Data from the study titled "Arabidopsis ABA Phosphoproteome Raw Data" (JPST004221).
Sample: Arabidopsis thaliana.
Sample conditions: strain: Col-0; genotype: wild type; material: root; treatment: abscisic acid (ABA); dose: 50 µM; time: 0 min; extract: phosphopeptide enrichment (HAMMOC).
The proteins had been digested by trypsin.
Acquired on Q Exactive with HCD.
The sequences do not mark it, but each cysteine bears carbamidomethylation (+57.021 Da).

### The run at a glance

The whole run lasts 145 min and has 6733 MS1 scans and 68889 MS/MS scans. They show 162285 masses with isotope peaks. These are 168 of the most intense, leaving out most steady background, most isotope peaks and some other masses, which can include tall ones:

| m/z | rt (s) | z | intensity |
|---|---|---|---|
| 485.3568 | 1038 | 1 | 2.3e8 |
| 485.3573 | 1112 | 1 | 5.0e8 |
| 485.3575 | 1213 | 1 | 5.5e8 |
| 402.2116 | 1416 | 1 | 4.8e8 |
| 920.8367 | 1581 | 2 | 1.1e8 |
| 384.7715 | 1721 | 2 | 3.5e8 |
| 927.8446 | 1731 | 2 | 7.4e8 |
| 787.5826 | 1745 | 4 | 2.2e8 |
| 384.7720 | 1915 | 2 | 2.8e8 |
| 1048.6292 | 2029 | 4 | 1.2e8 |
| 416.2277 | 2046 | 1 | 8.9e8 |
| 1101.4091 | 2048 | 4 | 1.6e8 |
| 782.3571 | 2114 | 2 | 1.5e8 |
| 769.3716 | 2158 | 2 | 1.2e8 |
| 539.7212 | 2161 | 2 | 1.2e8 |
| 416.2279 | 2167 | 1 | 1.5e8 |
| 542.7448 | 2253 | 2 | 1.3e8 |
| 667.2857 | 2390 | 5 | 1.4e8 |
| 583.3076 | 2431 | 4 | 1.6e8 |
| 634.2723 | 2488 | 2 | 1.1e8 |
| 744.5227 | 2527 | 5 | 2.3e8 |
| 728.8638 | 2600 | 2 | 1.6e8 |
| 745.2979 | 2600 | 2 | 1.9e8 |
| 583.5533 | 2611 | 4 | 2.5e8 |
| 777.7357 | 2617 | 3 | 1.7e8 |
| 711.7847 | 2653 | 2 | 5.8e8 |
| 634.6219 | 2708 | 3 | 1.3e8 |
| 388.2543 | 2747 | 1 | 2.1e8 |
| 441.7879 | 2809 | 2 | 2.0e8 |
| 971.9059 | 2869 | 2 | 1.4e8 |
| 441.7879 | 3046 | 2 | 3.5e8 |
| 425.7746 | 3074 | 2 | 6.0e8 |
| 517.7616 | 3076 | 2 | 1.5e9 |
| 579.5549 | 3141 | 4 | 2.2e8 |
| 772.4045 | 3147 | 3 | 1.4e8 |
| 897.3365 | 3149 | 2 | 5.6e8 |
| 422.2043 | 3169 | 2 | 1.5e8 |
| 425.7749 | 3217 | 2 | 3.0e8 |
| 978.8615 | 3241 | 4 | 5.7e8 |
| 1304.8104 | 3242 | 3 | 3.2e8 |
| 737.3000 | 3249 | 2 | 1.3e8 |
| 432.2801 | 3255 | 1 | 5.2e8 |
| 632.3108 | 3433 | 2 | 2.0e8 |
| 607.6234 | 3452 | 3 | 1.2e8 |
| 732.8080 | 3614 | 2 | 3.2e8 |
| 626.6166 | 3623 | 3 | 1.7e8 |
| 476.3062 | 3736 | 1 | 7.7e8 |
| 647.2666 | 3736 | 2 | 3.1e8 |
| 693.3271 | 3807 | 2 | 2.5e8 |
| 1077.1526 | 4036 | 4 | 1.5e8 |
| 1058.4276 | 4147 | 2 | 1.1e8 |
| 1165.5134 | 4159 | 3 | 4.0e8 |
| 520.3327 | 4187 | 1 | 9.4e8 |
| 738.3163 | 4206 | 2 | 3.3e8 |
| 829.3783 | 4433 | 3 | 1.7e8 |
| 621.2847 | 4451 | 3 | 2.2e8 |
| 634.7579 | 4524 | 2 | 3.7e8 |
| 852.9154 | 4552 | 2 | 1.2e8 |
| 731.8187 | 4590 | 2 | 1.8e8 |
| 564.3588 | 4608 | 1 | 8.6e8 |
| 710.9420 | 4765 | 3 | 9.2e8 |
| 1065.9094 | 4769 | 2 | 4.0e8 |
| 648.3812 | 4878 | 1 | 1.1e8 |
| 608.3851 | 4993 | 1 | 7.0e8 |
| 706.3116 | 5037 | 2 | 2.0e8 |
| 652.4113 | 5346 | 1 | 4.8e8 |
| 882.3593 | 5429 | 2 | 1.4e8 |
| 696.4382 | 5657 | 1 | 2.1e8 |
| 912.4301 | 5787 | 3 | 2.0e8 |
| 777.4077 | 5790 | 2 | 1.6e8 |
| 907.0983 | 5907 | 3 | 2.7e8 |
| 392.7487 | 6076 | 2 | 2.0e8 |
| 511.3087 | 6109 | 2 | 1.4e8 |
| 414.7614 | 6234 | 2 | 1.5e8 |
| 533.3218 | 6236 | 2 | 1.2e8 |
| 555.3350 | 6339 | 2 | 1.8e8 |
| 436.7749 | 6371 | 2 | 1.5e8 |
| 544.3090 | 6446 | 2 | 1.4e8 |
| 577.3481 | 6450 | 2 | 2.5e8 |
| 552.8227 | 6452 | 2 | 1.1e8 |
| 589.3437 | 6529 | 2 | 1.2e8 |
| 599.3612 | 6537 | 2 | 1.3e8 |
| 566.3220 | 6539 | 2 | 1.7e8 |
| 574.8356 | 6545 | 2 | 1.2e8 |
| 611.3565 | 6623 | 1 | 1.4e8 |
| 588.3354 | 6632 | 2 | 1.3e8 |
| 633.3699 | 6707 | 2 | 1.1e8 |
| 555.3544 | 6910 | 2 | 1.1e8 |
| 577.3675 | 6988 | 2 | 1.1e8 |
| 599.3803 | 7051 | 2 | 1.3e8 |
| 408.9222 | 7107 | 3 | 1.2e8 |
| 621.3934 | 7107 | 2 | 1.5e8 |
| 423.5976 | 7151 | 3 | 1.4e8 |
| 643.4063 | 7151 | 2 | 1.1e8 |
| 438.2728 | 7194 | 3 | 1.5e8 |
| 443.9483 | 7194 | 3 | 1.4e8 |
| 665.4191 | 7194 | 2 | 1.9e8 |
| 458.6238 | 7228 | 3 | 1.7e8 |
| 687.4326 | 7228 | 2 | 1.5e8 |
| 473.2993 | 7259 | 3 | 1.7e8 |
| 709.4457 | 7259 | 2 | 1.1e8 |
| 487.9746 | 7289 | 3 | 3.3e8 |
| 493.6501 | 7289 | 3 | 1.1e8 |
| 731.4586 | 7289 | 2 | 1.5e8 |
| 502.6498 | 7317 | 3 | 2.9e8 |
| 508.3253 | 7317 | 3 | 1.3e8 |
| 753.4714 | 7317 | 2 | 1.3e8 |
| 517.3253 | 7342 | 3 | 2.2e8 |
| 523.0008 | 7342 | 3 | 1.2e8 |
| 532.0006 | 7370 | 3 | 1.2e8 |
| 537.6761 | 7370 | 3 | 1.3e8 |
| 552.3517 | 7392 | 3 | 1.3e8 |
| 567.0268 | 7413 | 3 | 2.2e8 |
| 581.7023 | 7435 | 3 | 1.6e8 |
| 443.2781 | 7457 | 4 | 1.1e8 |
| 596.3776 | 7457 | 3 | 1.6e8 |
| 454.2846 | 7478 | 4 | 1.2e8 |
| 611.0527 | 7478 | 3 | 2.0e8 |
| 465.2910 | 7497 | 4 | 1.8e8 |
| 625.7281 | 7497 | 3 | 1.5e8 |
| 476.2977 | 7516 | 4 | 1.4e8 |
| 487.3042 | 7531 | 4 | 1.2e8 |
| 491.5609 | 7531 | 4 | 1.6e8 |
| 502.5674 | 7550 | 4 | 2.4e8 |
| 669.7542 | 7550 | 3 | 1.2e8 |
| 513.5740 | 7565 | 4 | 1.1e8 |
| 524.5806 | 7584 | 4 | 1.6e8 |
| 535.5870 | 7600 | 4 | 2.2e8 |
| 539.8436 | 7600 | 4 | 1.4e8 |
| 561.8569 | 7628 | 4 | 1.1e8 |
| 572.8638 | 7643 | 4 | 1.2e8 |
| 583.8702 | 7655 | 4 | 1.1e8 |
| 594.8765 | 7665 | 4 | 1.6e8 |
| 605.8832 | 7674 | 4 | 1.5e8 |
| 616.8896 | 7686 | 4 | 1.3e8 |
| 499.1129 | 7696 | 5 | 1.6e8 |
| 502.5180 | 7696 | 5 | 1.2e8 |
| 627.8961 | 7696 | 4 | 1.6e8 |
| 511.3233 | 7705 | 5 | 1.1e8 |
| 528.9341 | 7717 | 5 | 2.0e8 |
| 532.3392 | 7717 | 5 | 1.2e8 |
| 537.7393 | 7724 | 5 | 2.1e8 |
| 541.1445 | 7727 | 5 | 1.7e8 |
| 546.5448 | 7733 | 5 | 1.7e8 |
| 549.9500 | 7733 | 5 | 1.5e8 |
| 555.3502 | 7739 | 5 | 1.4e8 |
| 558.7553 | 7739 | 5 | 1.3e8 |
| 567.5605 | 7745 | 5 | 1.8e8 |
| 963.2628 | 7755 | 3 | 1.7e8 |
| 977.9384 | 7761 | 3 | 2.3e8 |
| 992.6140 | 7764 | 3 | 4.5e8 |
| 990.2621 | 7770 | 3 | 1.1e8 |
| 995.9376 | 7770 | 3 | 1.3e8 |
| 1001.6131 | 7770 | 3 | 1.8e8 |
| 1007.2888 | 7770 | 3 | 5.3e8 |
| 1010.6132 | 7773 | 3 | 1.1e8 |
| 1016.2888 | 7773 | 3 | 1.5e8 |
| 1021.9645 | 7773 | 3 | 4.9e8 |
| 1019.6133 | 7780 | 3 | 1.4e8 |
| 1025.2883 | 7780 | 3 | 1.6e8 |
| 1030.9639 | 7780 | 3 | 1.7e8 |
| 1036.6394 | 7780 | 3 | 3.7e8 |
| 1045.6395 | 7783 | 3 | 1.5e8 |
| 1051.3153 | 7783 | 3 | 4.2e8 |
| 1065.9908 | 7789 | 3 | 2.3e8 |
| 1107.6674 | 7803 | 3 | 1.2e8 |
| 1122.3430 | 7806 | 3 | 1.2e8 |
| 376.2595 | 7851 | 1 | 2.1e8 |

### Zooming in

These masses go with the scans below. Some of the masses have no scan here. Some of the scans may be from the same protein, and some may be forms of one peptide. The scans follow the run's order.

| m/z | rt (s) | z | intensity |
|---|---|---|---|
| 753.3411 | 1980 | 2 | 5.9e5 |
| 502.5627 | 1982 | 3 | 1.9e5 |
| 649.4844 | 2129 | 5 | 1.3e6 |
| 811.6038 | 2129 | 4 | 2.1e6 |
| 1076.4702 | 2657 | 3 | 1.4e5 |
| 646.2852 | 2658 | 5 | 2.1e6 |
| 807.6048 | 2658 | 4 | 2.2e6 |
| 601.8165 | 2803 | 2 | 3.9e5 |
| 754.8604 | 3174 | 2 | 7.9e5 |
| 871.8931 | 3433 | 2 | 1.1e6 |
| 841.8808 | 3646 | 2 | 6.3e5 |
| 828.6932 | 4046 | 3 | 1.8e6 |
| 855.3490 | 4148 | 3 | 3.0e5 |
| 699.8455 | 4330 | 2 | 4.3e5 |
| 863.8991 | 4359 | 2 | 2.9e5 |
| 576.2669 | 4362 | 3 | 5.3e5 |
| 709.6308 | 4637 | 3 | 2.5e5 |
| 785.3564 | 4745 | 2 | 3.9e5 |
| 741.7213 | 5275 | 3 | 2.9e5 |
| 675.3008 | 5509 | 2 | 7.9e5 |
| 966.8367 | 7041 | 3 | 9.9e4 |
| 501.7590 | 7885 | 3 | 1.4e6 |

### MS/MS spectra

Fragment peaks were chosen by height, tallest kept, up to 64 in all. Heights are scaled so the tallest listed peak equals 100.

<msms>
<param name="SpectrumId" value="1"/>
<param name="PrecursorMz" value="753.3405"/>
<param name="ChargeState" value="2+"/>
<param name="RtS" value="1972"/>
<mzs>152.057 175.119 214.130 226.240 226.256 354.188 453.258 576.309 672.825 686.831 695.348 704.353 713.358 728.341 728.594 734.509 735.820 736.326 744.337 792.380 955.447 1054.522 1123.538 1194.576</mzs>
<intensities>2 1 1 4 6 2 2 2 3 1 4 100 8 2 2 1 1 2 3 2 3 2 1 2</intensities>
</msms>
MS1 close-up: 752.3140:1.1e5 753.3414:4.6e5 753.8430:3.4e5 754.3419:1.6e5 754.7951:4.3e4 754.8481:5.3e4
Marked peaks:
- 175.119: y1 +R
- 576.309: y5
- 792.380: y7 +SE
- 955.447: y8 +Y
- 1054.522: y9 +V
- 214.130: b2 +GR
- 1123.538: y10-H3PO4
- 1194.576: y11-H3PO4
- 354.188: b4-H3PO4
- 453.258: b5-H3PO4
- 704.353: parent-H3PO4++
- 744.337: parent-H2O++
Proposed sequence: GRAS[Phospho]VYSEVQSSR, 0.99
Protein: Pyrophosphate--fructose 6-phosphate 1-phosphotransferase subunit beta 1 (PFP-BETA1, Q8W4M5)

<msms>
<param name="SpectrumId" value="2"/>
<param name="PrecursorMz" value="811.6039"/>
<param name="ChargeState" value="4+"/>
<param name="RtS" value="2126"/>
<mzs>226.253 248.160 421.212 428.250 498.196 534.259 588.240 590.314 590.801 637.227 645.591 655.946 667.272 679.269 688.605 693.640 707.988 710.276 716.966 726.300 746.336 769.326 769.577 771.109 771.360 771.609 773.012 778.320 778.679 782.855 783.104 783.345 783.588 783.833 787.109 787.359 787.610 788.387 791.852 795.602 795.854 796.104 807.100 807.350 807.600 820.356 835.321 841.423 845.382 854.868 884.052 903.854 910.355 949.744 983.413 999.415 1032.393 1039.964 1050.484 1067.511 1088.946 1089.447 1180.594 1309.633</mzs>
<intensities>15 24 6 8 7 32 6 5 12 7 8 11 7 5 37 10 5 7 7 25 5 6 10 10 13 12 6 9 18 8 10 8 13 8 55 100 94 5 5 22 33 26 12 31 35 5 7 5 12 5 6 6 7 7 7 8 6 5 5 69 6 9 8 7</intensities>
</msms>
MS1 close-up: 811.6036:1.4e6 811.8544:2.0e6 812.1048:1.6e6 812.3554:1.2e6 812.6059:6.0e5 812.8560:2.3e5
Marked peaks:
- 248.160: y2 +TK
- 590.314: y5 +NVE
- 841.423: y7 +NH
- 421.212: y7++
- 1067.511: y9 +PE
- 534.259: y9++
- 1180.594: y10 +L
- 590.801: y10++
- 1309.633: y11 +E
- 707.988: y17+++
- 746.336: y18+++ +D
- 778.679: y19+++ +P
- 428.250: b4
- 710.276: b6 +S[Phospho]D
- 910.355: b8 +AE
- 835.321: b14++
- 903.854: b15++ +H
- 645.591: b16+++ +Q
- 688.605: b17+++ +E
- 1088.946: b18++ +L
- 726.300: b18+++
- 999.415: b25+++
- 1050.484: y9-NH3
- 854.868: b15-H3PO4++
- 983.413: b17-H3PO4++
- 1039.964: b18-H3PO4++
- 787.109: parent-H3PO4++++
- 795.602: parent-CH4SO++++
- 807.100: parent-H2O++++
- 807.350: parent-NH3++++
- 787.359: parent-H3PO4++++ isotope
- 787.610: parent-H3PO4++++ 2nd isotope
- 795.854: parent-CH4SO++++ isotope
- 796.104: parent-CH4SO++++ 2nd isotope
- 807.600: parent-NH3++++ isotope
- 1089.447: b18++ isotope
Proposed sequence: LGKES[Phospho]DAEPDRM[Oxidation]EDHQELPENHNVETK, 0.99
Protein: Sister chromatid cohesion protein PDS5 homolog E (PDS5E, Q9S9P0)

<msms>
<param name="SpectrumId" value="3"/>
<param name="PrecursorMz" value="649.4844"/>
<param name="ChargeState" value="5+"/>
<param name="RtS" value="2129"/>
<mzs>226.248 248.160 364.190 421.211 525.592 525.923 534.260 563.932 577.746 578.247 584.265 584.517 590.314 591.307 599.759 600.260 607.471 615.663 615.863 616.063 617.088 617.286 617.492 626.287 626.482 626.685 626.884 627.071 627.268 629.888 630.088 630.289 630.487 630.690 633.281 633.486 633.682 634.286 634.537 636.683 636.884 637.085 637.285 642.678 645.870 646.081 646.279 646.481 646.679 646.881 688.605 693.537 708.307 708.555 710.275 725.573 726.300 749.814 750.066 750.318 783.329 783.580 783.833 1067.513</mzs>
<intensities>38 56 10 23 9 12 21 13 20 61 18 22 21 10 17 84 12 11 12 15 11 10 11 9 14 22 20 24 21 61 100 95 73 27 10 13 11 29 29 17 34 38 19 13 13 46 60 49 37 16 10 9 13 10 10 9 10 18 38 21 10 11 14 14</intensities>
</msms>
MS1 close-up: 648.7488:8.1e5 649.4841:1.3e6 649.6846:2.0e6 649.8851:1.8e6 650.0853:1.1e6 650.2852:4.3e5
Same neutral mass as scan 2, in a different charge state and at about the same time. The peaks in common include that scan's b6, b17+++, b18+++, y2, y5, y7++, y9 and y9++.
Marked peaks:
- 248.160: y2 +TK
- 590.314: y5 +NVE
- 364.190: y6++ +H
- 421.211: y7++ +N
- 1067.513: y9 +PE
- 534.260: y9++
- 525.592: y13+++
- 563.932: y14+++ +D
- 710.275: b6
- 688.605: b17+++
- 726.300: b18+++ +L
- 629.888: parent-H3PO4^5
- 636.683: parent-CH4SO^5
- 646.081: parent-NH3^5
- 525.923: y13+++ isotope
- 630.088: parent-H3PO4^5 isotope
- 630.289: parent-H3PO4^5 2nd isotope
- 630.487: parent-H3PO4^5 3rd isotope
- 636.884: parent-CH4SO^5 isotope
- 637.085: parent-CH4SO^5 2nd isotope
- 637.285: parent-CH4SO^5 3rd isotope
- 646.279: parent-NH3^5 isotope
- 646.481: parent-NH3^5 2nd isotope
- 646.679: parent-NH3^5 3rd isotope
Proposed sequence: LGKES[Phospho]DAEPDRM[Oxidation]EDHQELPENHNVETK, 0.90
Protein: Sister chromatid cohesion protein PDS5 homolog E (PDS5E, Q9S9P0)

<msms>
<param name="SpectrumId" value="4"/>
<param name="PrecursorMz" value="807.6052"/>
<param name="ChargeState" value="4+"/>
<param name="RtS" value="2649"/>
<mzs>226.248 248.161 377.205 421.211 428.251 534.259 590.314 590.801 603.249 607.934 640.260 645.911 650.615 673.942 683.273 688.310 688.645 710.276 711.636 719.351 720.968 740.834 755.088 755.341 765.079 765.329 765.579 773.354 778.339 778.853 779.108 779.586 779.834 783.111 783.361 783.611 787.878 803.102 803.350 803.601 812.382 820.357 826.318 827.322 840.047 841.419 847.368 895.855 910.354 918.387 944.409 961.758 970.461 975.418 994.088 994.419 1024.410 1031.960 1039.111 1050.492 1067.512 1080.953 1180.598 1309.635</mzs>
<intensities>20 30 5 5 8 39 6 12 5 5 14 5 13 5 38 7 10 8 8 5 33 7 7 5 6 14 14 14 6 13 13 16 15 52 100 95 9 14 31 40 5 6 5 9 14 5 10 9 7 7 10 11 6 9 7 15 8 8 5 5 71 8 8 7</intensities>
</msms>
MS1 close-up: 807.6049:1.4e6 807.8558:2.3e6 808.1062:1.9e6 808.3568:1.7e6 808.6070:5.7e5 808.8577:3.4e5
Compared with scan 3, the neutral mass is about 15.99 Da lighter. Shared peaks include that scan's b6, y2, y5, y7++, y9 and y9++. Shifted by that mass, divided by the ion's charge: that scan's b17+++ to 683.273, b18+++ to 720.968.
Marked peaks:
- 248.161: y2 +TK
- 377.205: y3 +E
- 590.314: y5 +NV
- 841.419: y7 +NH
- 421.211: y7++
- 970.461: y8 +E
- 1067.512: y9 +P
- 534.259: y9++
- 1180.598: y10 +L
- 590.801: y10++
- 1309.635: y11 +E
- 719.351: y12++ +Q
- 787.878: y13++ +H
- 773.354: y19+++
- 840.047: y21+++ +AE
- 765.079: y25++++
- 428.251: b4
- 710.276: b6 +S[Phospho]D
- 910.354: b8 +AE
- 827.322: b14++
- 895.855: b15++ +H
- 640.260: b16+++ +Q
- 1024.410: b17++ +E
- 683.273: b17+++
- 1080.953: b18++ +L
- 720.968: b18+++
- 994.088: b25+++
- 1050.492: y9-NH3
- 812.382: b8-H3PO4
- 778.339: b14-H3PO4++
- 1031.960: b18-H3PO4++
- 783.111: parent-H3PO4++++
- 803.102: parent-H2O++++
- 803.350: parent-NH3++++
- 765.329: y25++++ isotope
- 765.579: y25++++ 2nd isotope
- 783.361: parent-H3PO4++++ isotope
- 783.611: parent-H3PO4++++ 2nd isotope
- 803.601: parent-NH3++++ isotope
- 994.419: b25+++ isotope
Proposed sequence: LGKES[Phospho]DAEPDRMEDHQELPENHNVETK, 0.99
Protein: Sister chromatid cohesion protein PDS5 homolog E (PDS5E, Q9S9P0)

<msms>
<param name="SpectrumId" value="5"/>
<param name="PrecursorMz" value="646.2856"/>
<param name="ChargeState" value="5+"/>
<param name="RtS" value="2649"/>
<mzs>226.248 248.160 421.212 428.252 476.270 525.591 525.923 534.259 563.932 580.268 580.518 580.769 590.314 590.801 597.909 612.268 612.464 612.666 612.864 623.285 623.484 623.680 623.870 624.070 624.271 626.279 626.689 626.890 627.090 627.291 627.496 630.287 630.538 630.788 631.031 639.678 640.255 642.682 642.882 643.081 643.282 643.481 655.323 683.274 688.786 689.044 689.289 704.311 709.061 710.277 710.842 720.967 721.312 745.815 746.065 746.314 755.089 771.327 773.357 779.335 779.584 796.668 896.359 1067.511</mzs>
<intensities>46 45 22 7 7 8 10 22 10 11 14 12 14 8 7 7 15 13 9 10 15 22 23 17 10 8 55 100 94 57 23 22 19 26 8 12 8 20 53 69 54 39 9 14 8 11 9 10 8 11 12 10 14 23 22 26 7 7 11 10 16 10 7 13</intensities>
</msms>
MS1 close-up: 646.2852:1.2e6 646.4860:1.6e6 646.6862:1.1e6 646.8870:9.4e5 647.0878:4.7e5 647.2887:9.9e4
The same neutral mass as scan 4, at another charge and at about the same time. Recurring here: that scan's b18+++, y2, y5, y7++, y9, y9++, y10++ and y19+++.
Marked peaks:
- 248.160: y2 +TK
- 476.270: y4 +VE
- 590.314: y5 +N
- 421.212: y7++ +NH
- 1067.511: y9 +PE
- 534.259: y9++
- 590.801: y10++ +L
- 655.323: y11++ +E
- 525.591: y13+++ +HQ
- 563.932: y14+++ +D
- 773.357: y19+++
- 612.268: y25^5
- 428.252: b4
- 710.277: b6 +S[Phospho]D
- 640.255: b16+++
- 683.274: b17+++ +E
- 720.967: b18+++ +L
- 710.842: y12-NH3++
- 626.689: parent-H3PO4^5
- 642.682: parent-H2O^5
- 642.882: parent-NH3^5
- 525.923: y13+++ isotope
- 612.464: y25^5 isotope
- 612.666: y25^5 2nd isotope
- 612.864: y25^5 3rd isotope
- 626.890: parent-H3PO4^5 isotope
- 627.090: parent-H3PO4^5 2nd isotope
- 627.291: parent-H3PO4^5 3rd isotope
- 643.081: parent-NH3^5 isotope
- 643.282: parent-NH3^5 2nd isotope
- 643.481: parent-NH3^5 3rd isotope
Proposed sequence: LGKES[Phospho]DAEPDRMEDHQELPENHNVETK, 0.90
Protein: Sister chromatid cohesion protein PDS5 homolog E (PDS5E, Q9S9P0)

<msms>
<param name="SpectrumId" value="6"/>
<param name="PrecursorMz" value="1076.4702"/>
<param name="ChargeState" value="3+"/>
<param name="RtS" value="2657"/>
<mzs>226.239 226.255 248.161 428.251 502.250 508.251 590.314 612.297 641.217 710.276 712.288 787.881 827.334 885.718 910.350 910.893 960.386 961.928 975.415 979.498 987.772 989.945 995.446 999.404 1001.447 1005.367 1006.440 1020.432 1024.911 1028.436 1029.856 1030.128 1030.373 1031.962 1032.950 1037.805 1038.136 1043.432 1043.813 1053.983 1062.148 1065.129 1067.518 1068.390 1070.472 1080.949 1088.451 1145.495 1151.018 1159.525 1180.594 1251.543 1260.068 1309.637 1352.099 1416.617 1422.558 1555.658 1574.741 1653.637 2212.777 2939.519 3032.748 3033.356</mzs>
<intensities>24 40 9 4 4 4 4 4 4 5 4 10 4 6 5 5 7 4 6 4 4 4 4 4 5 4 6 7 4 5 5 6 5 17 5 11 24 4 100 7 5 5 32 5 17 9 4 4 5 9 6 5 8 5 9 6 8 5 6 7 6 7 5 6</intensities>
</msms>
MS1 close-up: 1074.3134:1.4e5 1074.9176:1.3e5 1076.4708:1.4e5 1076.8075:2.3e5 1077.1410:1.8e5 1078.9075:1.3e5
Same neutral mass as scan 5, in a different charge state and at about the same time. The peaks in common include that scan's b4, b6, y2, y5 and y9.
Marked peaks:
- 248.161: y2 +TK
- 590.314: y5 +NVE
- 1067.518: y9
- 1180.594: y10 +L
- 1309.637: y11 +E
- 1574.741: y13 +HQ
- 787.881: y13++
- 1159.525: y19++
- 428.251: b4
- 710.276: b6 +S[Phospho]D
- 910.350: b8 +AE
- 1653.637: b14
- 827.334: b14++
- 1080.949: b18++
- 1151.018: y19-NH3++
- 612.297: b6-H3PO4
- 1555.658: b14-H3PO4
- 910.893: b16-H3PO4++
- 975.415: b17-H3PO4++
- 1031.962: b18-H3PO4++
- 1043.813: parent-H3PO4+++
- 1070.472: parent-H2O+++
- 508.251: int. HQEL
Proposed sequence: LGKES[Phospho]DAEPDRMEDHQELPENHNVETK, 0.90
Protein: Sister chromatid cohesion protein PDS5 homolog E (PDS5E, Q9S9P0)

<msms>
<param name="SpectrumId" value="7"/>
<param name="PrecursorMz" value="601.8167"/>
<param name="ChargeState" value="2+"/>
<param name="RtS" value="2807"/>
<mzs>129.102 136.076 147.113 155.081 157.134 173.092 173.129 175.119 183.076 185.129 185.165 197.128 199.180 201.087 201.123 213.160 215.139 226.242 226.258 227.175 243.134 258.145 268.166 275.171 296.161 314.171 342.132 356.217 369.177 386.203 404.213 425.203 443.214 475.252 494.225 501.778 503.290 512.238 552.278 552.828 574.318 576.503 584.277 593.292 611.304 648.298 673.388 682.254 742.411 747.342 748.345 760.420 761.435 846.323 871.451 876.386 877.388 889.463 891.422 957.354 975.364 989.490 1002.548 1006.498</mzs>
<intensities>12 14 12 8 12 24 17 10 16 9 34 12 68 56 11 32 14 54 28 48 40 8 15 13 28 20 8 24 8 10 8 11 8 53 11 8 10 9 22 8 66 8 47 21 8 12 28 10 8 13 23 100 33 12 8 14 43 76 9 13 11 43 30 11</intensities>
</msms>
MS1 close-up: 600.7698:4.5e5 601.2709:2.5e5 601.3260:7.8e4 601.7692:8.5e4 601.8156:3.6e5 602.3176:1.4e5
Marked peaks:
- 147.113: y1 +K
- 275.171: y2 +Q
- 404.213: y3 +E
- 475.252: y4 +A
- 574.318: y5 +V
- 673.388: y6 +V
- 760.420: y7 +S
- 889.463: y8 +E
- 1002.548: y9 +L
- 501.778: y9++
- 201.087: b2 +EA
- 314.171: b3 +L
- 443.214: b4 +E
- 129.102: y1-H2O
- 258.145: y2-NH3
- 386.203: y3-H2O
- 742.411: y7-H2O
- 871.451: y8-H2O
- 183.076: b2-H2O
- 296.161: b3-H2O
- 425.203: b4-H2O
- 512.238: b5-H2O
- 611.304: b6-H2O
- 173.092: a2
- 157.134: int. AL-CO
- 185.129: int. AL
- 215.139: int. LE-CO
- 243.134: int. LE
Proposed sequence: EALESVVAEQK, 0.99
Protein: Transmembrane emp24 domain-containing protein p24beta3 (At3g22845, Q9LIL4)

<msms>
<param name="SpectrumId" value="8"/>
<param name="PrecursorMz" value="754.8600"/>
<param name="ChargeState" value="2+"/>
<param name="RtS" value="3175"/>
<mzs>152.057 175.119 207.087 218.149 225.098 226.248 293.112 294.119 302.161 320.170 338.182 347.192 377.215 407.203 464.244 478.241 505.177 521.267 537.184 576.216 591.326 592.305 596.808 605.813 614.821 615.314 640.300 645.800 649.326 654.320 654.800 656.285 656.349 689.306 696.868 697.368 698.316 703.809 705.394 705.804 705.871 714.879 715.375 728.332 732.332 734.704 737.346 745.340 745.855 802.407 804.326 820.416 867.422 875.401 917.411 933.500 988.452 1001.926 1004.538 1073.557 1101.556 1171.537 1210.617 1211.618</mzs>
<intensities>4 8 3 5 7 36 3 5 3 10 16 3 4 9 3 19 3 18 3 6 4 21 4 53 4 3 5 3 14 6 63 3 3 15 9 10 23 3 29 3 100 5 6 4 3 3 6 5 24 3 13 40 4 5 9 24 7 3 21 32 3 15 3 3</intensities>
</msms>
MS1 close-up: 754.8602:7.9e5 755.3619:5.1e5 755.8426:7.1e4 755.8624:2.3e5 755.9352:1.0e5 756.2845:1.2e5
Marked peaks:
- 175.119: y1 +R
- 377.215: y3 +TT
- 464.244: y4 +S
- 521.267: y5 +G
- 592.305: y6 +A
- 705.394: y7 +L
- 820.416: y8 +D
- 933.500: y9 +L
- 1004.538: y10 +A
- 1171.537: y11 +S[Phospho]
- 654.800: y12++ +H
- 698.316: y13++ +S
- 338.182: b3 +LSH
- 505.177: b4 +S[Phospho]
- 576.216: b5 +A
- 689.306: b6 +L
- 804.326: b7 +D
- 917.411: b8 +L
- 988.452: b9 +A
- 802.407: y8-H2O
- 1073.557: y11-H3PO4
- 1210.617: y12-H3PO4
- 605.813: y12-H3PO4++
- 645.800: y12-H2O++
- 649.326: y13-H3PO4++
- 320.170: b3-H2O
- 407.203: b4-H3PO4
- 478.241: b5-H3PO4
- 591.326: b6-H3PO4
- 705.871: parent-H3PO4++
- 745.855: parent-H2O++
- 207.087: int. SH-H2O
- 225.098: int. SH
- 1211.618: y12-H3PO4 isotope
Proposed sequence: LSHS[Phospho]ALDLAGSTTR, 0.99
Protein: Proline-rich receptor-like kinase, putative (DUF1421) (At3g01560, F4J3J5)

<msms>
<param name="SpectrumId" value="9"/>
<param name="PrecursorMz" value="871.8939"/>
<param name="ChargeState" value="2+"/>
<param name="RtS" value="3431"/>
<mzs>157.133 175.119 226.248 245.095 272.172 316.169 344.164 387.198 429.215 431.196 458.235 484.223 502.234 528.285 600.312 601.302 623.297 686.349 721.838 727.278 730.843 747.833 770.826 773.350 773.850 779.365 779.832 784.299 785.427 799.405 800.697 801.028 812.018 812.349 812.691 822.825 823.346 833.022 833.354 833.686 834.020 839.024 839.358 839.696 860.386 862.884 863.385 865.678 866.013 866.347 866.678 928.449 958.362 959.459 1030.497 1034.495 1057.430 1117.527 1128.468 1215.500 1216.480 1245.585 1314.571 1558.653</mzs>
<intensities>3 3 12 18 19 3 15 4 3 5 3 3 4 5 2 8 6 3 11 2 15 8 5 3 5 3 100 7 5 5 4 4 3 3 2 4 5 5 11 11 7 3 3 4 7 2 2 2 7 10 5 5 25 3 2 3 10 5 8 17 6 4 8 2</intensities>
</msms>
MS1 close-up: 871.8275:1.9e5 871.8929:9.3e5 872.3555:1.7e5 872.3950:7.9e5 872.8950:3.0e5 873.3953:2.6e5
Marked peaks:
- 175.119: y1 +R
- 272.172: y2 +P
- 727.278: y7
- 784.299: y8 +G
- 958.362: y10 +SS
- 1057.430: y11 +V
- 1128.468: y12 +A
- 1215.500: y13 +S
- 1314.571: y14 +V
- 1558.653: y16 +PM[Oxidation]
- 779.832: y16++
- 429.215: b4
- 528.285: b5 +V
- 686.349: b7 +SA
- 785.427: b8 +V
- 773.350: y9-H3PO4
- 860.386: y10-H3PO4
- 959.459: y11-H3PO4
- 1030.497: y12-H3PO4
- 1117.527: y13-H3PO4
- 730.843: y16-H3PO4++
- 747.833: y16-CH4SO++
- 770.826: y16-H2O++
- 157.133: a2
- 862.884: parent-H2O++
- 863.385: parent-NH3++
- 245.095: int. PM[Oxidation]
- 344.164: int. PM[Oxidation]V
- 431.196: int. PM[Oxidation]VS
- 502.234: int. PM[Oxidation]VSA
- 601.302: int. PM[Oxidation]VSAV
Proposed sequence: ALPM[Oxidation]VSAVSSGGGSSS[Phospho]PR, 0.80; or ALPM[Oxidation]VSAVSSGGGS[Phospho]SSPR, 0.10; or ALPM[Oxidation]VSAVSSGGGSS[Phospho]SPR, 0.10
Protein: Proline-rich receptor-like kinase, putative (DUF1421) (At3g01560, F4J3J5)

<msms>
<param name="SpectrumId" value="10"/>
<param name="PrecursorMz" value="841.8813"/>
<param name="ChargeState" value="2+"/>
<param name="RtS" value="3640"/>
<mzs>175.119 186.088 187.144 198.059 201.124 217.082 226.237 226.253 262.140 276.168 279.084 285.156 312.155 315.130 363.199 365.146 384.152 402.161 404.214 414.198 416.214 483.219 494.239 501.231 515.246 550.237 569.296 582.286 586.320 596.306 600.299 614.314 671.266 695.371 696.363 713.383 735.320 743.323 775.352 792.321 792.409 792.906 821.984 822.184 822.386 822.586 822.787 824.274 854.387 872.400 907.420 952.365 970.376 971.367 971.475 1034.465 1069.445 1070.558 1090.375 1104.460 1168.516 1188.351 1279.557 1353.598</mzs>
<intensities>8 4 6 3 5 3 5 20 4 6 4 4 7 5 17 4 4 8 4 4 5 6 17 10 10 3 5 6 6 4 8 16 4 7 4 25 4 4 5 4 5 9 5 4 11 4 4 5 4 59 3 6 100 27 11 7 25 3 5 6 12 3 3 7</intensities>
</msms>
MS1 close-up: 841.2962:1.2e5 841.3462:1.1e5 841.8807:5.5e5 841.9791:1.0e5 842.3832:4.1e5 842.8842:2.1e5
Marked peaks:
- 262.140: y2 +DK
- 671.266: y5 +S[Phospho]LE
- 970.376: y8 +PSD
- 1069.445: y9 +V
- 1168.516: y10 +V
- 1353.598: y12 +GQ
- 201.124: b2 +IS
- 515.246: b5 +EGQ
- 614.314: b6 +V
- 713.383: b7 +V
- 775.352: y7-H3PO4
- 872.400: y8-H3PO4
- 952.365: y8-H2O
- 971.475: y9-H3PO4
- 1279.557: y11-NH3
- 312.155: b3-H2O
- 596.306: b6-H2O
- 695.371: b7-H2O
- 696.363: b7-NH3
- 586.320: a6
- 186.088: int. GQ
- 217.082: int. SE
- 285.156: int. GQV
- 315.130: int. EGQ
- 402.161: int. SEGQ
- 414.198: int. EGQV
Proposed sequence: ISEGQVVPSDS[Phospho]LEDK, 0.98
Protein: Sister chromatid cohesion protein PDS5 homolog E (PDS5E, Q9S9P0)

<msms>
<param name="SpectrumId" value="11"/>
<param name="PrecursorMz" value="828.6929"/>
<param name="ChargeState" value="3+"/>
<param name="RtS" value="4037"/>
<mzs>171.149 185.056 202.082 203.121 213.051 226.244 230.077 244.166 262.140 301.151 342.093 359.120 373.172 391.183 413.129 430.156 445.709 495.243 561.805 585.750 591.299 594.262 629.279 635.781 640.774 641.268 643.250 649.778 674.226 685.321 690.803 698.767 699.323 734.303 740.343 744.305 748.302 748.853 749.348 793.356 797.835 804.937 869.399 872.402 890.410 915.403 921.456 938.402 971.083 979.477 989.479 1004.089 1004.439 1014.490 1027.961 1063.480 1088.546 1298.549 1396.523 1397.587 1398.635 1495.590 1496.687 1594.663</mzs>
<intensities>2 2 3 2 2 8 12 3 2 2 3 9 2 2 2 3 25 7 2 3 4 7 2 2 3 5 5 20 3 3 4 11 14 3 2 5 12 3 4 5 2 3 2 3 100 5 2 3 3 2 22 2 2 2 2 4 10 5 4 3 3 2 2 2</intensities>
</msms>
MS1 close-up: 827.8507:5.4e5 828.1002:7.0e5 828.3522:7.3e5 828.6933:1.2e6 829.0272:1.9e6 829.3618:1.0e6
Marked peaks:
- 262.140: y2 +DK
- 391.183: y3 +E
- 591.299: y5 +SL
- 793.356: y7 +SD
- 890.410: y8 +P
- 445.709: y8++
- 989.479: y9 +V
- 495.243: y9++
- 1088.546: y10 +V
- 1027.961: y18++
- 1063.480: y19++ +A
- 230.077: b2 +DN
- 359.120: b3 +E
- 430.156: b4 +A
- 674.226: b6 +DE
- 915.403: b8 +KI
- 1396.523: b12
- 698.767: b12++
- 1495.590: b13 +V
- 748.302: b13++
- 1594.663: b14 +V
- 797.835: b14++
- 373.172: y3-H2O
- 872.402: y8-H2O
- 921.456: y17-H3PO4++
- 1014.490: y19-H3PO4++
- 213.051: b2-NH3
- 342.093: b3-NH3
- 413.129: b4-NH3
- 585.750: b11-H3PO4++
- 1298.549: b12-H3PO4
- 649.778: b12-H3PO4++
- 1496.687: b14-H3PO4
- 748.853: b14-H3PO4++
- 202.082: a2
- 629.279: int. PSDSLE
- 749.348: b14-H3PO4++ isotope
Proposed sequence: DNEADEKIS[Phospho]EGQVVPSDSLEDK, 0.99
Protein: Sister chromatid cohesion protein PDS5 homolog E (PDS5E, Q9S9P0)

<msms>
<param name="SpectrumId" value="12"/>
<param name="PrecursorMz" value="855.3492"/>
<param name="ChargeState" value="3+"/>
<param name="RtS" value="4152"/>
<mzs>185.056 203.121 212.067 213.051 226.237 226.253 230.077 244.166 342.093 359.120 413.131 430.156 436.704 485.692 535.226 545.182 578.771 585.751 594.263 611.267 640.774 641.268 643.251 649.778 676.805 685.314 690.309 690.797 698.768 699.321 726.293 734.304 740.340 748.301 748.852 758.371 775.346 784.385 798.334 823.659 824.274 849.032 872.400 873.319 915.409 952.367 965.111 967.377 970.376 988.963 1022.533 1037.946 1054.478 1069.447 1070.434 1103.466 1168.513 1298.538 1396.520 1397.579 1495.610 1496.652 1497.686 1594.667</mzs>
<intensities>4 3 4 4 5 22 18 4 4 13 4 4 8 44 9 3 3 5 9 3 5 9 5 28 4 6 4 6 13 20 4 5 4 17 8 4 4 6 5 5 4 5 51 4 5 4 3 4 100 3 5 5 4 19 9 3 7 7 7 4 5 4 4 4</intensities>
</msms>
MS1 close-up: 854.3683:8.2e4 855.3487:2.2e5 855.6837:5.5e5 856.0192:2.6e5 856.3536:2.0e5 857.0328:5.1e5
Against scan 11, the neutral mass is about 79.97 Da heavier. Shared peaks include scan 11's b3, b4, b8, b12, b12++, b13, b13++ and b14. Shifted by that mass, divided by the ion's charge: that scan's y7 to 873.319, y8 to 970.376, y8++ to 485.692, y9 to 1069.447, y9++ to 535.226.
Marked peaks:
- 873.319: y7
- 970.376: y8 +P
- 485.692: y8++
- 1069.447: y9 +V
- 535.226: y9++
- 1168.513: y10 +V
- 1103.466: y19++
- 230.077: b2 +DN
- 359.120: b3 +E
- 430.156: b4 +A
- 545.182: b5 +D
- 915.409: b8 +EKI
- 1396.520: b12
- 698.768: b12++
- 1495.610: b13 +V
- 748.301: b13++
- 1594.667: b14 +V
- 775.346: y7-H3PO4
- 872.400: y8-H3PO4
- 952.367: y8-H2O
- 436.704: y8-H3PO4++
- 1054.478: y19-H3PO4++
- 212.067: b2-H2O
- 213.051: b2-NH3
- 342.093: b3-NH3
- 413.131: b4-NH3
- 585.751: b11-H3PO4++
- 1298.538: b12-H3PO4
- 649.778: b12-H3PO4++
- 748.852: b14-H3PO4++
Proposed sequence: DNEADEKIS[Phospho]EGQVVPSDS[Phospho]LEDK, 0.65; or DNEADEKIS[Phospho]EGQVVPS[Phospho]DSLEDK, 0.20
Protein: Sister chromatid cohesion protein PDS5 homolog E (PDS5E, Q9S9P0)

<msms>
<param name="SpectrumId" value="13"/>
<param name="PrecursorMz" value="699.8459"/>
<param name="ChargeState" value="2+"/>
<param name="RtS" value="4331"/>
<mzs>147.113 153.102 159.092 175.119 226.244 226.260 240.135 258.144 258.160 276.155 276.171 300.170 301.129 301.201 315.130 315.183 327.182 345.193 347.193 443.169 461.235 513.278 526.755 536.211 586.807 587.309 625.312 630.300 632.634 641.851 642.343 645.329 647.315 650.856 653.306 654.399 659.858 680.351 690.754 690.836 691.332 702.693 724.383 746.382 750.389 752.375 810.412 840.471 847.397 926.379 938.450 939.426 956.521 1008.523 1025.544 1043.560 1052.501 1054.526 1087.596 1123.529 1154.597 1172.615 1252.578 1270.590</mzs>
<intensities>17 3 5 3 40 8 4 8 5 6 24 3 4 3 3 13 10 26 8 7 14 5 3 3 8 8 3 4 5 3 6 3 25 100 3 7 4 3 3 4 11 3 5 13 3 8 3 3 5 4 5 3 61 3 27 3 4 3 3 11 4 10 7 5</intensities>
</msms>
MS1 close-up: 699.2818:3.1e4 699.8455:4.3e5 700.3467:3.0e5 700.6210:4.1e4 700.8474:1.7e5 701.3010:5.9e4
Marked peaks:
- 147.113: y1 +K
- 276.155: y2 +E
- 347.193: y3 +A
- 461.235: y4 +N
- 647.315: y5 +W
- 746.382: y6 +V
- 956.521: y8 +PI
- 1270.590: y10 +FS[Phospho]
- 276.171: b2 +KF
- 443.169: b3 +S[Phospho]
- 653.306: b5 +PI
- 752.375: b6 +V
- 938.450: b7 +W
- 1052.501: b8 +N
- 526.755: b8++
- 1123.529: b9 +A
- 1252.578: b10 +E
- 258.144: y2-H2O
- 1172.615: y10-H3PO4
- 586.807: y10-H3PO4++
- 258.160: b2-H2O
- 345.193: b3-H3PO4
- 654.399: b6-H3PO4
- 840.471: b7-H3PO4
- 513.278: b9-H3PO4++
- 1154.597: b10-H3PO4
- 625.312: a5
- 724.383: a6
- 650.856: parent-H3PO4++
- 690.836: parent-H2O++
- 691.332: parent-NH3++
- 301.129: int. WN
- 315.130: int. NAE
- 159.092: W immonium
- 587.309: y10-H3PO4++ isotope
Proposed sequence: KFS[Phospho]PIVWNAEK, 0.99
Protein: ATP:AMP phosphotransferase (AT9943_LOCUS22941, A0A7G2FIH1)

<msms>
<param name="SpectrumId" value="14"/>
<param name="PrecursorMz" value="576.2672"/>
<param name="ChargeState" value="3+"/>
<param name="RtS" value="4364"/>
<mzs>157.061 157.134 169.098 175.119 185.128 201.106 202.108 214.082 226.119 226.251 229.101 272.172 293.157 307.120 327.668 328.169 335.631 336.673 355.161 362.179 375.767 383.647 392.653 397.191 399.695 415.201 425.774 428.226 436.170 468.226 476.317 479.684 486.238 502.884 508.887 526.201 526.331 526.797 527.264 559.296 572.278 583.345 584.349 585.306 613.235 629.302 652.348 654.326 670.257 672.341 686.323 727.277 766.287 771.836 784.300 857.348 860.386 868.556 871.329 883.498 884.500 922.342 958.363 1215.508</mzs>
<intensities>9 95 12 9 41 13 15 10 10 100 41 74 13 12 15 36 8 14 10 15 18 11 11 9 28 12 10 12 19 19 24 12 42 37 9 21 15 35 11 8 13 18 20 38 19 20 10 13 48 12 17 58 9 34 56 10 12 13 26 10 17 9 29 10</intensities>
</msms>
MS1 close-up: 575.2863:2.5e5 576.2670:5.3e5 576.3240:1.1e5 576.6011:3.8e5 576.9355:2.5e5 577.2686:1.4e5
Marked peaks:
- 175.119: y1 +R
- 272.172: y2 +P
- 526.201: y4 +SS[Phospho]
- 613.235: y5 +S
- 307.120: y5++
- 670.257: y6 +G
- 335.631: y6++
- 727.277: y7 +G
- 784.300: y8 +G
- 392.653: y8++
- 871.329: y9 +S
- 436.170: y9++
- 958.363: y10 +S
- 479.684: y10++
- 1215.508: y13 +SAV
- 771.836: y16++ +PMV
- 185.128: b2 +AL
- 428.226: y4-H3PO4
- 572.278: y6-H3PO4
- 629.302: y7-H3PO4
- 686.323: y8-H3PO4
- 766.287: y8-H2O
- 383.647: y8-H2O++
- 860.386: y10-H3PO4
- 652.348: b7-H2O
- 157.134: a2
- 201.106: int. PM-CO
- 229.101: int. PM
- 328.169: int. PMV
- 415.201: int. PMVS
- 486.238: int. PMVSA
- 585.306: int. PMVSAV
Proposed sequence: ALPMVSAVSSGGGSSS[Phospho]PR, 0.85; or ALPMVSAVSSGGGSS[Phospho]SPR, 0.10
Protein: Proline-rich receptor-like kinase, putative (DUF1421) (At3g01560, F4J3J5)

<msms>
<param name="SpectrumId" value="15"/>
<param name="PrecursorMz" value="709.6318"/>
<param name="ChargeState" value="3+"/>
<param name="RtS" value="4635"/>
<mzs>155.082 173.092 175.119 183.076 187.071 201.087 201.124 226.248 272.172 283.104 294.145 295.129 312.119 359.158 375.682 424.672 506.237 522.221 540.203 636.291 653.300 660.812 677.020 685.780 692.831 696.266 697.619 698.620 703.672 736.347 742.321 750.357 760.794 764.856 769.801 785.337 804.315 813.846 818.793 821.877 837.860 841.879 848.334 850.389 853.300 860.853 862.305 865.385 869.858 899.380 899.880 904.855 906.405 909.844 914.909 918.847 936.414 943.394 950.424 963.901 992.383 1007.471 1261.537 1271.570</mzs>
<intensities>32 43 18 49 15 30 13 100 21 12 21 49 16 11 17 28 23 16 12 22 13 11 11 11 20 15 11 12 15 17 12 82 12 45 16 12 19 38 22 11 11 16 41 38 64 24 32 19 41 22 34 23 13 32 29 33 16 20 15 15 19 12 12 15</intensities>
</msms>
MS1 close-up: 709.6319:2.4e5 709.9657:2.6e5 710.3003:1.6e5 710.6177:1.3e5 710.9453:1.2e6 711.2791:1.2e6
Marked peaks:
- 175.119: y1 +R
- 848.334: y6
- 424.672: y6++
- 785.337: y12++
- 813.846: y13++ +G
- 899.380: y15++ +GN
- 963.901: y16++ +E
- 201.087: b2 +EA
- 506.237: y4-H3PO4
- 653.300: y5-H3PO4
- 750.357: y6-H3PO4
- 375.682: y6-H3PO4++
- 865.385: y7-H3PO4
- 1271.570: y10-H3PO4
- 636.291: y10-H3PO4++
- 692.831: y11-H3PO4++
- 736.347: y12-H3PO4++
- 764.856: y13-H3PO4++
- 821.877: y14-H3PO4++
- 850.389: y15-H3PO4++
- 914.909: y16-H3PO4++
- 950.424: y17-H3PO4++
- 183.076: b2-H2O
- 312.119: b3-H2O
- 540.203: b6-H2O
- 1261.537: b12-H2O
- 173.092: a2
- 187.071: int. EG
- 201.124: int. SI
- 359.158: int. DKD
- 522.221: int. YDKD
- 899.880: y15++ isotope
Proposed sequence: EAEGNGSIYDKDPFFS[Phospho]DR, 0.99
Protein: Oxysterol-binding protein-related protein 1D (ORP1D, Q9SAF0)

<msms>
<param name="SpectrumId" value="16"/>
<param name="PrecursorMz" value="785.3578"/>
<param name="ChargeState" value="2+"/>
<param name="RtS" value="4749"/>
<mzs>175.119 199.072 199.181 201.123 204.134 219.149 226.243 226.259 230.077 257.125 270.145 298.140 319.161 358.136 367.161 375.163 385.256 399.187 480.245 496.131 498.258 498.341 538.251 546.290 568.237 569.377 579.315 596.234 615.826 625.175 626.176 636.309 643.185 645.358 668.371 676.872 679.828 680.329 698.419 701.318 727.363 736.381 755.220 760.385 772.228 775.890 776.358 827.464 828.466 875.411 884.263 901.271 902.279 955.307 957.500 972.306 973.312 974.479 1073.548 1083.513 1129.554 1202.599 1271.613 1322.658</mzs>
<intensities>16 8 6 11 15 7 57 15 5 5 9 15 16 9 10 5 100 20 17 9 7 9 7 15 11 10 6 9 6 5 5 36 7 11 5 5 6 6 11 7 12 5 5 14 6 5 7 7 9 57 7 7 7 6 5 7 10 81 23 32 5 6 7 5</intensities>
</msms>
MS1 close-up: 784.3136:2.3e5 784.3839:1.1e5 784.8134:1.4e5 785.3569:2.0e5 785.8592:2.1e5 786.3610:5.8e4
Marked peaks:
- 204.134: y2 +GK
- 319.161: y3 +D
- 546.290: y5 +NL
- 645.358: y6 +V
- 760.385: y7 +D
- 875.411: y8 +D
- 974.479: y9 +V
- 1073.548: y10 +V
- 1202.599: y11 +E
- 201.123: b2 +LS
- 596.234: b5 +S[Phospho]EV
- 1271.613: y12-H3PO4
- 636.309: y12-H3PO4++
- 679.828: y13-H3PO4++
- 270.145: b3-H3PO4
- 399.187: b4-H3PO4
- 498.258: b5-H3PO4
- 568.237: a5
- 776.358: parent-H2O++
- 680.329: y13-H3PO4++ isotope
Proposed sequence: LSS[Phospho]EVVDDVNLDGK, 0.98
Protein: Oxysterol-binding protein-related protein 1D (ORP1D, Q9SAF0)

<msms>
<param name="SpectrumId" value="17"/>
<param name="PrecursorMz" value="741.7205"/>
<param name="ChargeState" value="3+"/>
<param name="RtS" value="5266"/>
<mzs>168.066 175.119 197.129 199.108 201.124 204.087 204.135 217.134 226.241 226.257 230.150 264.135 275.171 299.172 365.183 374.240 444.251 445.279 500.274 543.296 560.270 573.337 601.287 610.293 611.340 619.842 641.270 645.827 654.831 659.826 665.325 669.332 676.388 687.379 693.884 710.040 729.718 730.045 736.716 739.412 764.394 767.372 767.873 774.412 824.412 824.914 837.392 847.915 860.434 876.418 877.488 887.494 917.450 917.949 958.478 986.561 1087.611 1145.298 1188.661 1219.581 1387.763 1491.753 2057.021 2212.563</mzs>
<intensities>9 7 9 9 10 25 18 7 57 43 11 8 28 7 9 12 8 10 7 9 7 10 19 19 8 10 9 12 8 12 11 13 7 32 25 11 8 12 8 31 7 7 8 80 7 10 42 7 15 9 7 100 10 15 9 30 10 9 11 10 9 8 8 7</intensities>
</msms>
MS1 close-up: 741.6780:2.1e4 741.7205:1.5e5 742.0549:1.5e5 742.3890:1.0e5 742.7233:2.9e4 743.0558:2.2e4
Marked peaks:
- 204.135: y2 +GK
- 275.171: y3 +A
- 374.240: y4 +V
- 445.279: y5 +A
- 573.337: y6 +Q
- 687.379: y7 +N
- 774.412: y8 +S
- 887.494: y9 +I
- 444.251: y9++
- 986.561: y10 +V
- 1087.611: y11 +T
- 1188.661: y12 +T
- 693.884: y14++ +PT
- 230.150: b2 +TK
- 641.270: b5 +S[Phospho]PF
- 837.392: b7 +PV
- 299.172: b3-H3PO4
- 543.296: b5-H3PO4
- 739.412: b7-H3PO4
- 1219.581: b11-H2O
- 610.293: b11-H2O++
- 619.842: b12-H3PO4++
- 659.826: b12-H2O++
- 676.388: b13-H3PO4++
- 197.129: int. PV
- 199.108: int. PT
- 201.124: int. TV
- 500.274: int. PTTTV
Proposed sequence: TKS[Phospho]PFPVPTTTVISNQAVAGK, 0.98
Protein: ATP:AMP phosphotransferase (AT9943_LOCUS22941, A0A7G2FIH1)

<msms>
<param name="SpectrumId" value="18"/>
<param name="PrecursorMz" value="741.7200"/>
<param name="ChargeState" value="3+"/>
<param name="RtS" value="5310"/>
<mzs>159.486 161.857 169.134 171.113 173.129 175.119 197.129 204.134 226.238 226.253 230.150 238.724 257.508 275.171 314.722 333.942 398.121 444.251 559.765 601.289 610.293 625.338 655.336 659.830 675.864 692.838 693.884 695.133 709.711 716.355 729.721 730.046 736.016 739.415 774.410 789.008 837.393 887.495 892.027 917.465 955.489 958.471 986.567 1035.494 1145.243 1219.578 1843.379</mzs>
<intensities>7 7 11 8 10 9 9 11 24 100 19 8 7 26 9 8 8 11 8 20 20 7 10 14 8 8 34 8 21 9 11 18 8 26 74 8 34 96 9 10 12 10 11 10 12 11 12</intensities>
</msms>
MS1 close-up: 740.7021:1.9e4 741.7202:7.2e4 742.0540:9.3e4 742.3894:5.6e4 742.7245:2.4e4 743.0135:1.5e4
Same precursor as scan 17. Shared peaks include that scan's b7, y2, y3, y8, y9, y9++, y10 and y14++.
Marked peaks:
- 204.134: y2 +GK
- 275.171: y3 +A
- 774.410: y8
- 887.495: y9 +I
- 444.251: y9++
- 986.567: y10 +V
- 693.884: y14++
- 230.150: b2 +TK
- 837.393: b7
- 1035.494: b9 +PT
- 739.415: b7-H3PO4
- 559.765: b10-H2O++
- 1219.578: b11-H2O
- 610.293: b11-H2O++
- 659.830: b12-H2O++
- 169.134: int. PV-CO
- 171.113: int. AV
- 197.129: int. PV
Proposed sequence: TKS[Phospho]PFPVPTTTVISNQAVAGK, 0.90
Protein: ATP:AMP phosphotransferase (AT9943_LOCUS22941, A0A7G2FIH1)

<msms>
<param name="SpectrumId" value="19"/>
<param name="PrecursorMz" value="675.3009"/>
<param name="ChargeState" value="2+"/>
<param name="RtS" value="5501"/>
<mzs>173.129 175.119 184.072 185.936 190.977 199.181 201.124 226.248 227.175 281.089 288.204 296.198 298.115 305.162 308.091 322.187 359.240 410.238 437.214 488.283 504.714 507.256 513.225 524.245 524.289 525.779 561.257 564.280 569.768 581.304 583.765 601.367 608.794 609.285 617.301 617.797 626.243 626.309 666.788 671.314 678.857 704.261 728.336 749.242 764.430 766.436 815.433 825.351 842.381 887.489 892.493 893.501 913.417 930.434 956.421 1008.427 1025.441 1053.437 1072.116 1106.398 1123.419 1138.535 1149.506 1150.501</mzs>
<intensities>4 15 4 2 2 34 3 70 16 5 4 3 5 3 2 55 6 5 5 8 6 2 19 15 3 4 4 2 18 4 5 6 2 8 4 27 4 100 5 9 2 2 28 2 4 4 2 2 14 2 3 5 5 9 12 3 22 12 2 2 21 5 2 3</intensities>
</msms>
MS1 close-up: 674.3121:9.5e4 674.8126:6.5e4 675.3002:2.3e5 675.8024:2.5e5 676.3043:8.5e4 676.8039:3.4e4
Marked peaks:
- 175.119: y1 +R
- 322.187: y2 +F
- 437.214: y3 +D
- 524.245: y4 +S
- 671.314: y5 +F
- 728.336: y6 +G
- 842.381: y7 +N
- 956.421: y8 +N
- 1123.419: y9 +S[Phospho]
- 227.175: b2 +LL
- 305.162: y2-NH3
- 825.351: y7-NH3
- 1025.441: y9-H3PO4
- 1106.398: y9-NH3
- 513.225: y9-H3PO4++
- 1138.535: y10-H3PO4
- 569.768: y10-H3PO4++
- 296.198: b3-H3PO4
- 410.238: b4-H3PO4
- 581.304: b6-H3PO4
- 930.434: b9-H3PO4
- 199.181: a2
- 626.309: parent-H3PO4++
- 666.788: parent-NH3++
- 281.089: int. LS[Phospho]
Proposed sequence: LLS[Phospho]NNGFSDFR, 0.99
Protein: Aluminum-activated malate transporter 9 (ALMT9, Q9LS46)

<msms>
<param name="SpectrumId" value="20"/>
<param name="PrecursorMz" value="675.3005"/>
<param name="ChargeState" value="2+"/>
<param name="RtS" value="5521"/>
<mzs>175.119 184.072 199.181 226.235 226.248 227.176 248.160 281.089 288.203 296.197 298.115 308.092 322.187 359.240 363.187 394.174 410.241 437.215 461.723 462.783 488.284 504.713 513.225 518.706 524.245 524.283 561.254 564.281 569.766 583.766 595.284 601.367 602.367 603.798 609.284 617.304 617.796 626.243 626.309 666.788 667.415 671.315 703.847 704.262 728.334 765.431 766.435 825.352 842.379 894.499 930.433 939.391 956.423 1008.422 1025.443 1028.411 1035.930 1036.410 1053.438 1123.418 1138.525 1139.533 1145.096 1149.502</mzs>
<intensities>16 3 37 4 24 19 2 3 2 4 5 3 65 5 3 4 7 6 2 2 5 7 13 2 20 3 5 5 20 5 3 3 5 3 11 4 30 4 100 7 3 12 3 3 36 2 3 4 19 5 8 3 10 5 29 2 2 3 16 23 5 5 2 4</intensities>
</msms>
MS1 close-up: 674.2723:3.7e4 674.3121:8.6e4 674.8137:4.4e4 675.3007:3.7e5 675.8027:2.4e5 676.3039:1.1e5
Same precursor as scan 19 and at about the same time. Shared peaks include that scan's y2, y3, y4, y5, y6, y7, y8 and y9.
Marked peaks:
- 175.119: y1 +R
- 322.187: y2 +F
- 437.215: y3 +D
- 524.245: y4 +S
- 671.315: y5 +F
- 728.334: y6 +G
- 842.379: y7 +N
- 956.423: y8 +N
- 1123.418: y9 +S[Phospho]
- 227.176: b2 +LL
- 394.174: b3 +S[Phospho]
- 1028.411: b9
- 825.352: y7-NH3
- 939.391: y8-NH3
- 1025.443: y9-H3PO4
- 513.225: y9-H3PO4++
- 1138.525: y10-H3PO4
- 569.766: y10-H3PO4++
- 296.197: b3-H3PO4
- 410.241: b4-H3PO4
- 524.283: b5-H3PO4
- 930.433: b9-H3PO4
- 199.181: a2
- 626.309: parent-H3PO4++
- 666.788: parent-NH3++
- 281.089: int. LS[Phospho]
- 1139.533: y10-H3PO4 isotope
Proposed sequence: LLS[Phospho]NNGFSDFR, 0.99
Protein: Aluminum-activated malate transporter 9 (ALMT9, Q9LS46)

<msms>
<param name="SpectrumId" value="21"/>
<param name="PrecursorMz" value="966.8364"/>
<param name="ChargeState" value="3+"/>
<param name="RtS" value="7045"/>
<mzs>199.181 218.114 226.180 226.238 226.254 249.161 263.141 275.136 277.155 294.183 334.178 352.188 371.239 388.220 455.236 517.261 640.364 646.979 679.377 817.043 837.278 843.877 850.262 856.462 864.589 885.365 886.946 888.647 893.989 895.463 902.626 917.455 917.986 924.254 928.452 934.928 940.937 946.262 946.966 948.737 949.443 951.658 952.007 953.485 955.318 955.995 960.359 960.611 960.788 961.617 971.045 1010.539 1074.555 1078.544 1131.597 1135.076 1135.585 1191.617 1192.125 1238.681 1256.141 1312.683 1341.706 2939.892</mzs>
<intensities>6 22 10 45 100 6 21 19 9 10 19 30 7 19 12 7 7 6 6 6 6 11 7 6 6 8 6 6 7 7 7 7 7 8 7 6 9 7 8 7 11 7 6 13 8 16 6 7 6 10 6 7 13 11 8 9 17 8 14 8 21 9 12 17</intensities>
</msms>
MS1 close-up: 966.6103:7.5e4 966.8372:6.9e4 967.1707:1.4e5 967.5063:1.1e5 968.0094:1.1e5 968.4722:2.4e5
Marked peaks:
- 218.114: y2 +AQ
- 275.136: y3 +G
- 388.220: y4 +L
- 517.261: y5 +E
- 277.155: b2 +YI
- 856.462: b8
- 1078.544: b21++
- 1135.076: b22++ +L
- 1191.617: b23++ +L
- 1256.141: b24++ +E
- 1312.683: b25++ +L
- 249.161: a2
- 1135.585: b22++ isotope
- 1192.125: b23++ isotope
Proposed sequence: YISPGPIQFTGPGSDSLSHTLLLELGAQ, 0.90
Protein: Pyrophosphate--fructose 6-phosphate 1-phosphotransferase subunit beta 1 (PFP-BETA1, Q8W4M5)

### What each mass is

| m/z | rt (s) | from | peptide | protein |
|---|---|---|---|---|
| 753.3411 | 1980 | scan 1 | GRAS[Phospho]VYSEVQSSR | PFP-BETA1 |
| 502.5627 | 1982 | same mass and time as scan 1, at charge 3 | GRAS[Phospho]VYSEVQSSR | PFP-BETA1 |
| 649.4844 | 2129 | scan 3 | LGKES[Phospho]DAEPDRM[Oxidation]EDHQELPENHNVETK | PDS5E |
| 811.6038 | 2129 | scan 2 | LGKES[Phospho]DAEPDRM[Oxidation]EDHQELPENHNVETK | PDS5E |
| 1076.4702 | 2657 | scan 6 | LGKES[Phospho]DAEPDRMEDHQELPENHNVETK | PDS5E |
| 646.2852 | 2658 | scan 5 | LGKES[Phospho]DAEPDRMEDHQELPENHNVETK | PDS5E |
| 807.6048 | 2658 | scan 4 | LGKES[Phospho]DAEPDRMEDHQELPENHNVETK | PDS5E |
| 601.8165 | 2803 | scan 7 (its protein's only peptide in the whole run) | EALESVVAEQK | At3g22845 (rests on one peptide) |
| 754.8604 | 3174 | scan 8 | LSHS[Phospho]ALDLAGSTTR | Proline-rich receptor-like kinase, putative (DUF1421) (F4J3J5) |
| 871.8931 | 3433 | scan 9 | ALPM[Oxidation]VSAVSSGGGSSS[Phospho]PR (site uncertain) | Proline-rich receptor-like kinase, putative (DUF1421) (F4J3J5) |
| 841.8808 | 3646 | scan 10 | ISEGQVVPSDS[Phospho]LEDK | PDS5E |
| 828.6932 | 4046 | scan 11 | DNEADEKIS[Phospho]EGQVVPSDSLEDK | PDS5E |
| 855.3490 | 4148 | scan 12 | DNEADEKIS[Phospho]EGQVVPSDS[Phospho]LEDK (site uncertain) | PDS5E |
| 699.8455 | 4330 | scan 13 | KFS[Phospho]PIVWNAEK | ATP:AMP phosphotransferase (A0A7G2FIH1) |
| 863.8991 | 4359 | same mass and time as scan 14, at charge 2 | ALPMVSAVSSGGGSSS[Phospho]PR (site uncertain) | Proline-rich receptor-like kinase, putative (DUF1421) (F4J3J5) |
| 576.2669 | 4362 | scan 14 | ALPMVSAVSSGGGSSS[Phospho]PR (site uncertain) | Proline-rich receptor-like kinase, putative (DUF1421) (F4J3J5) |
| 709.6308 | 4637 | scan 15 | EAEGNGSIYDKDPFFS[Phospho]DR | ORP1D |
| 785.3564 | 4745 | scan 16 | LSS[Phospho]EVVDDVNLDGK | ORP1D |
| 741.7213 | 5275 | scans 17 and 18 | TKS[Phospho]PFPVPTTTVISNQAVAGK | ATP:AMP phosphotransferase (A0A7G2FIH1) |
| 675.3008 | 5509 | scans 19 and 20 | LLS[Phospho]NNGFSDFR | ALMT9 |
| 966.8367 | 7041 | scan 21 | YISPGPIQFTGPGSDSLSHTLLLELGAQ | PFP-BETA1 |
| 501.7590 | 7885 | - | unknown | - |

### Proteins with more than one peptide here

- Scans 1 and 21: 2 peptides of Pyrophosphate--fructose 6-phosphate 1-phosphotransferase subunit beta 1 (PFP-BETA1, Q8W4M5). These scans cover residues 24-36 and 539-566 of its 566 residues.
- Scans 2, 3, 4, 5, 6, 10, 11 and 12: 3 peptides of Sister chromatid cohesion protein PDS5 homolog E (PDS5E, Q9S9P0). These scans cover residues 273-294 and 764-790 of its 990 residues.
- Scans 8, 9 and 14: 2 peptides of Proline-rich receptor-like kinase, putative (DUF1421) (At3g01560, F4J3J5). These scans cover residues 72-85 and 432-449 of its 511 residues.
- Scans 13, 17 and 18: 2 peptides of ATP:AMP phosphotransferase (AT9943_LOCUS22941, A0A7G2FIH1). These scans cover residues 2074-2084 and 2094-2114 of its 2539 residues.
- Scans 15 and 16: 2 peptides of Oxysterol-binding protein-related protein 1D (ORP1D, Q9SAF0). These scans cover residues 59-72 and 386-403 of its 816 residues.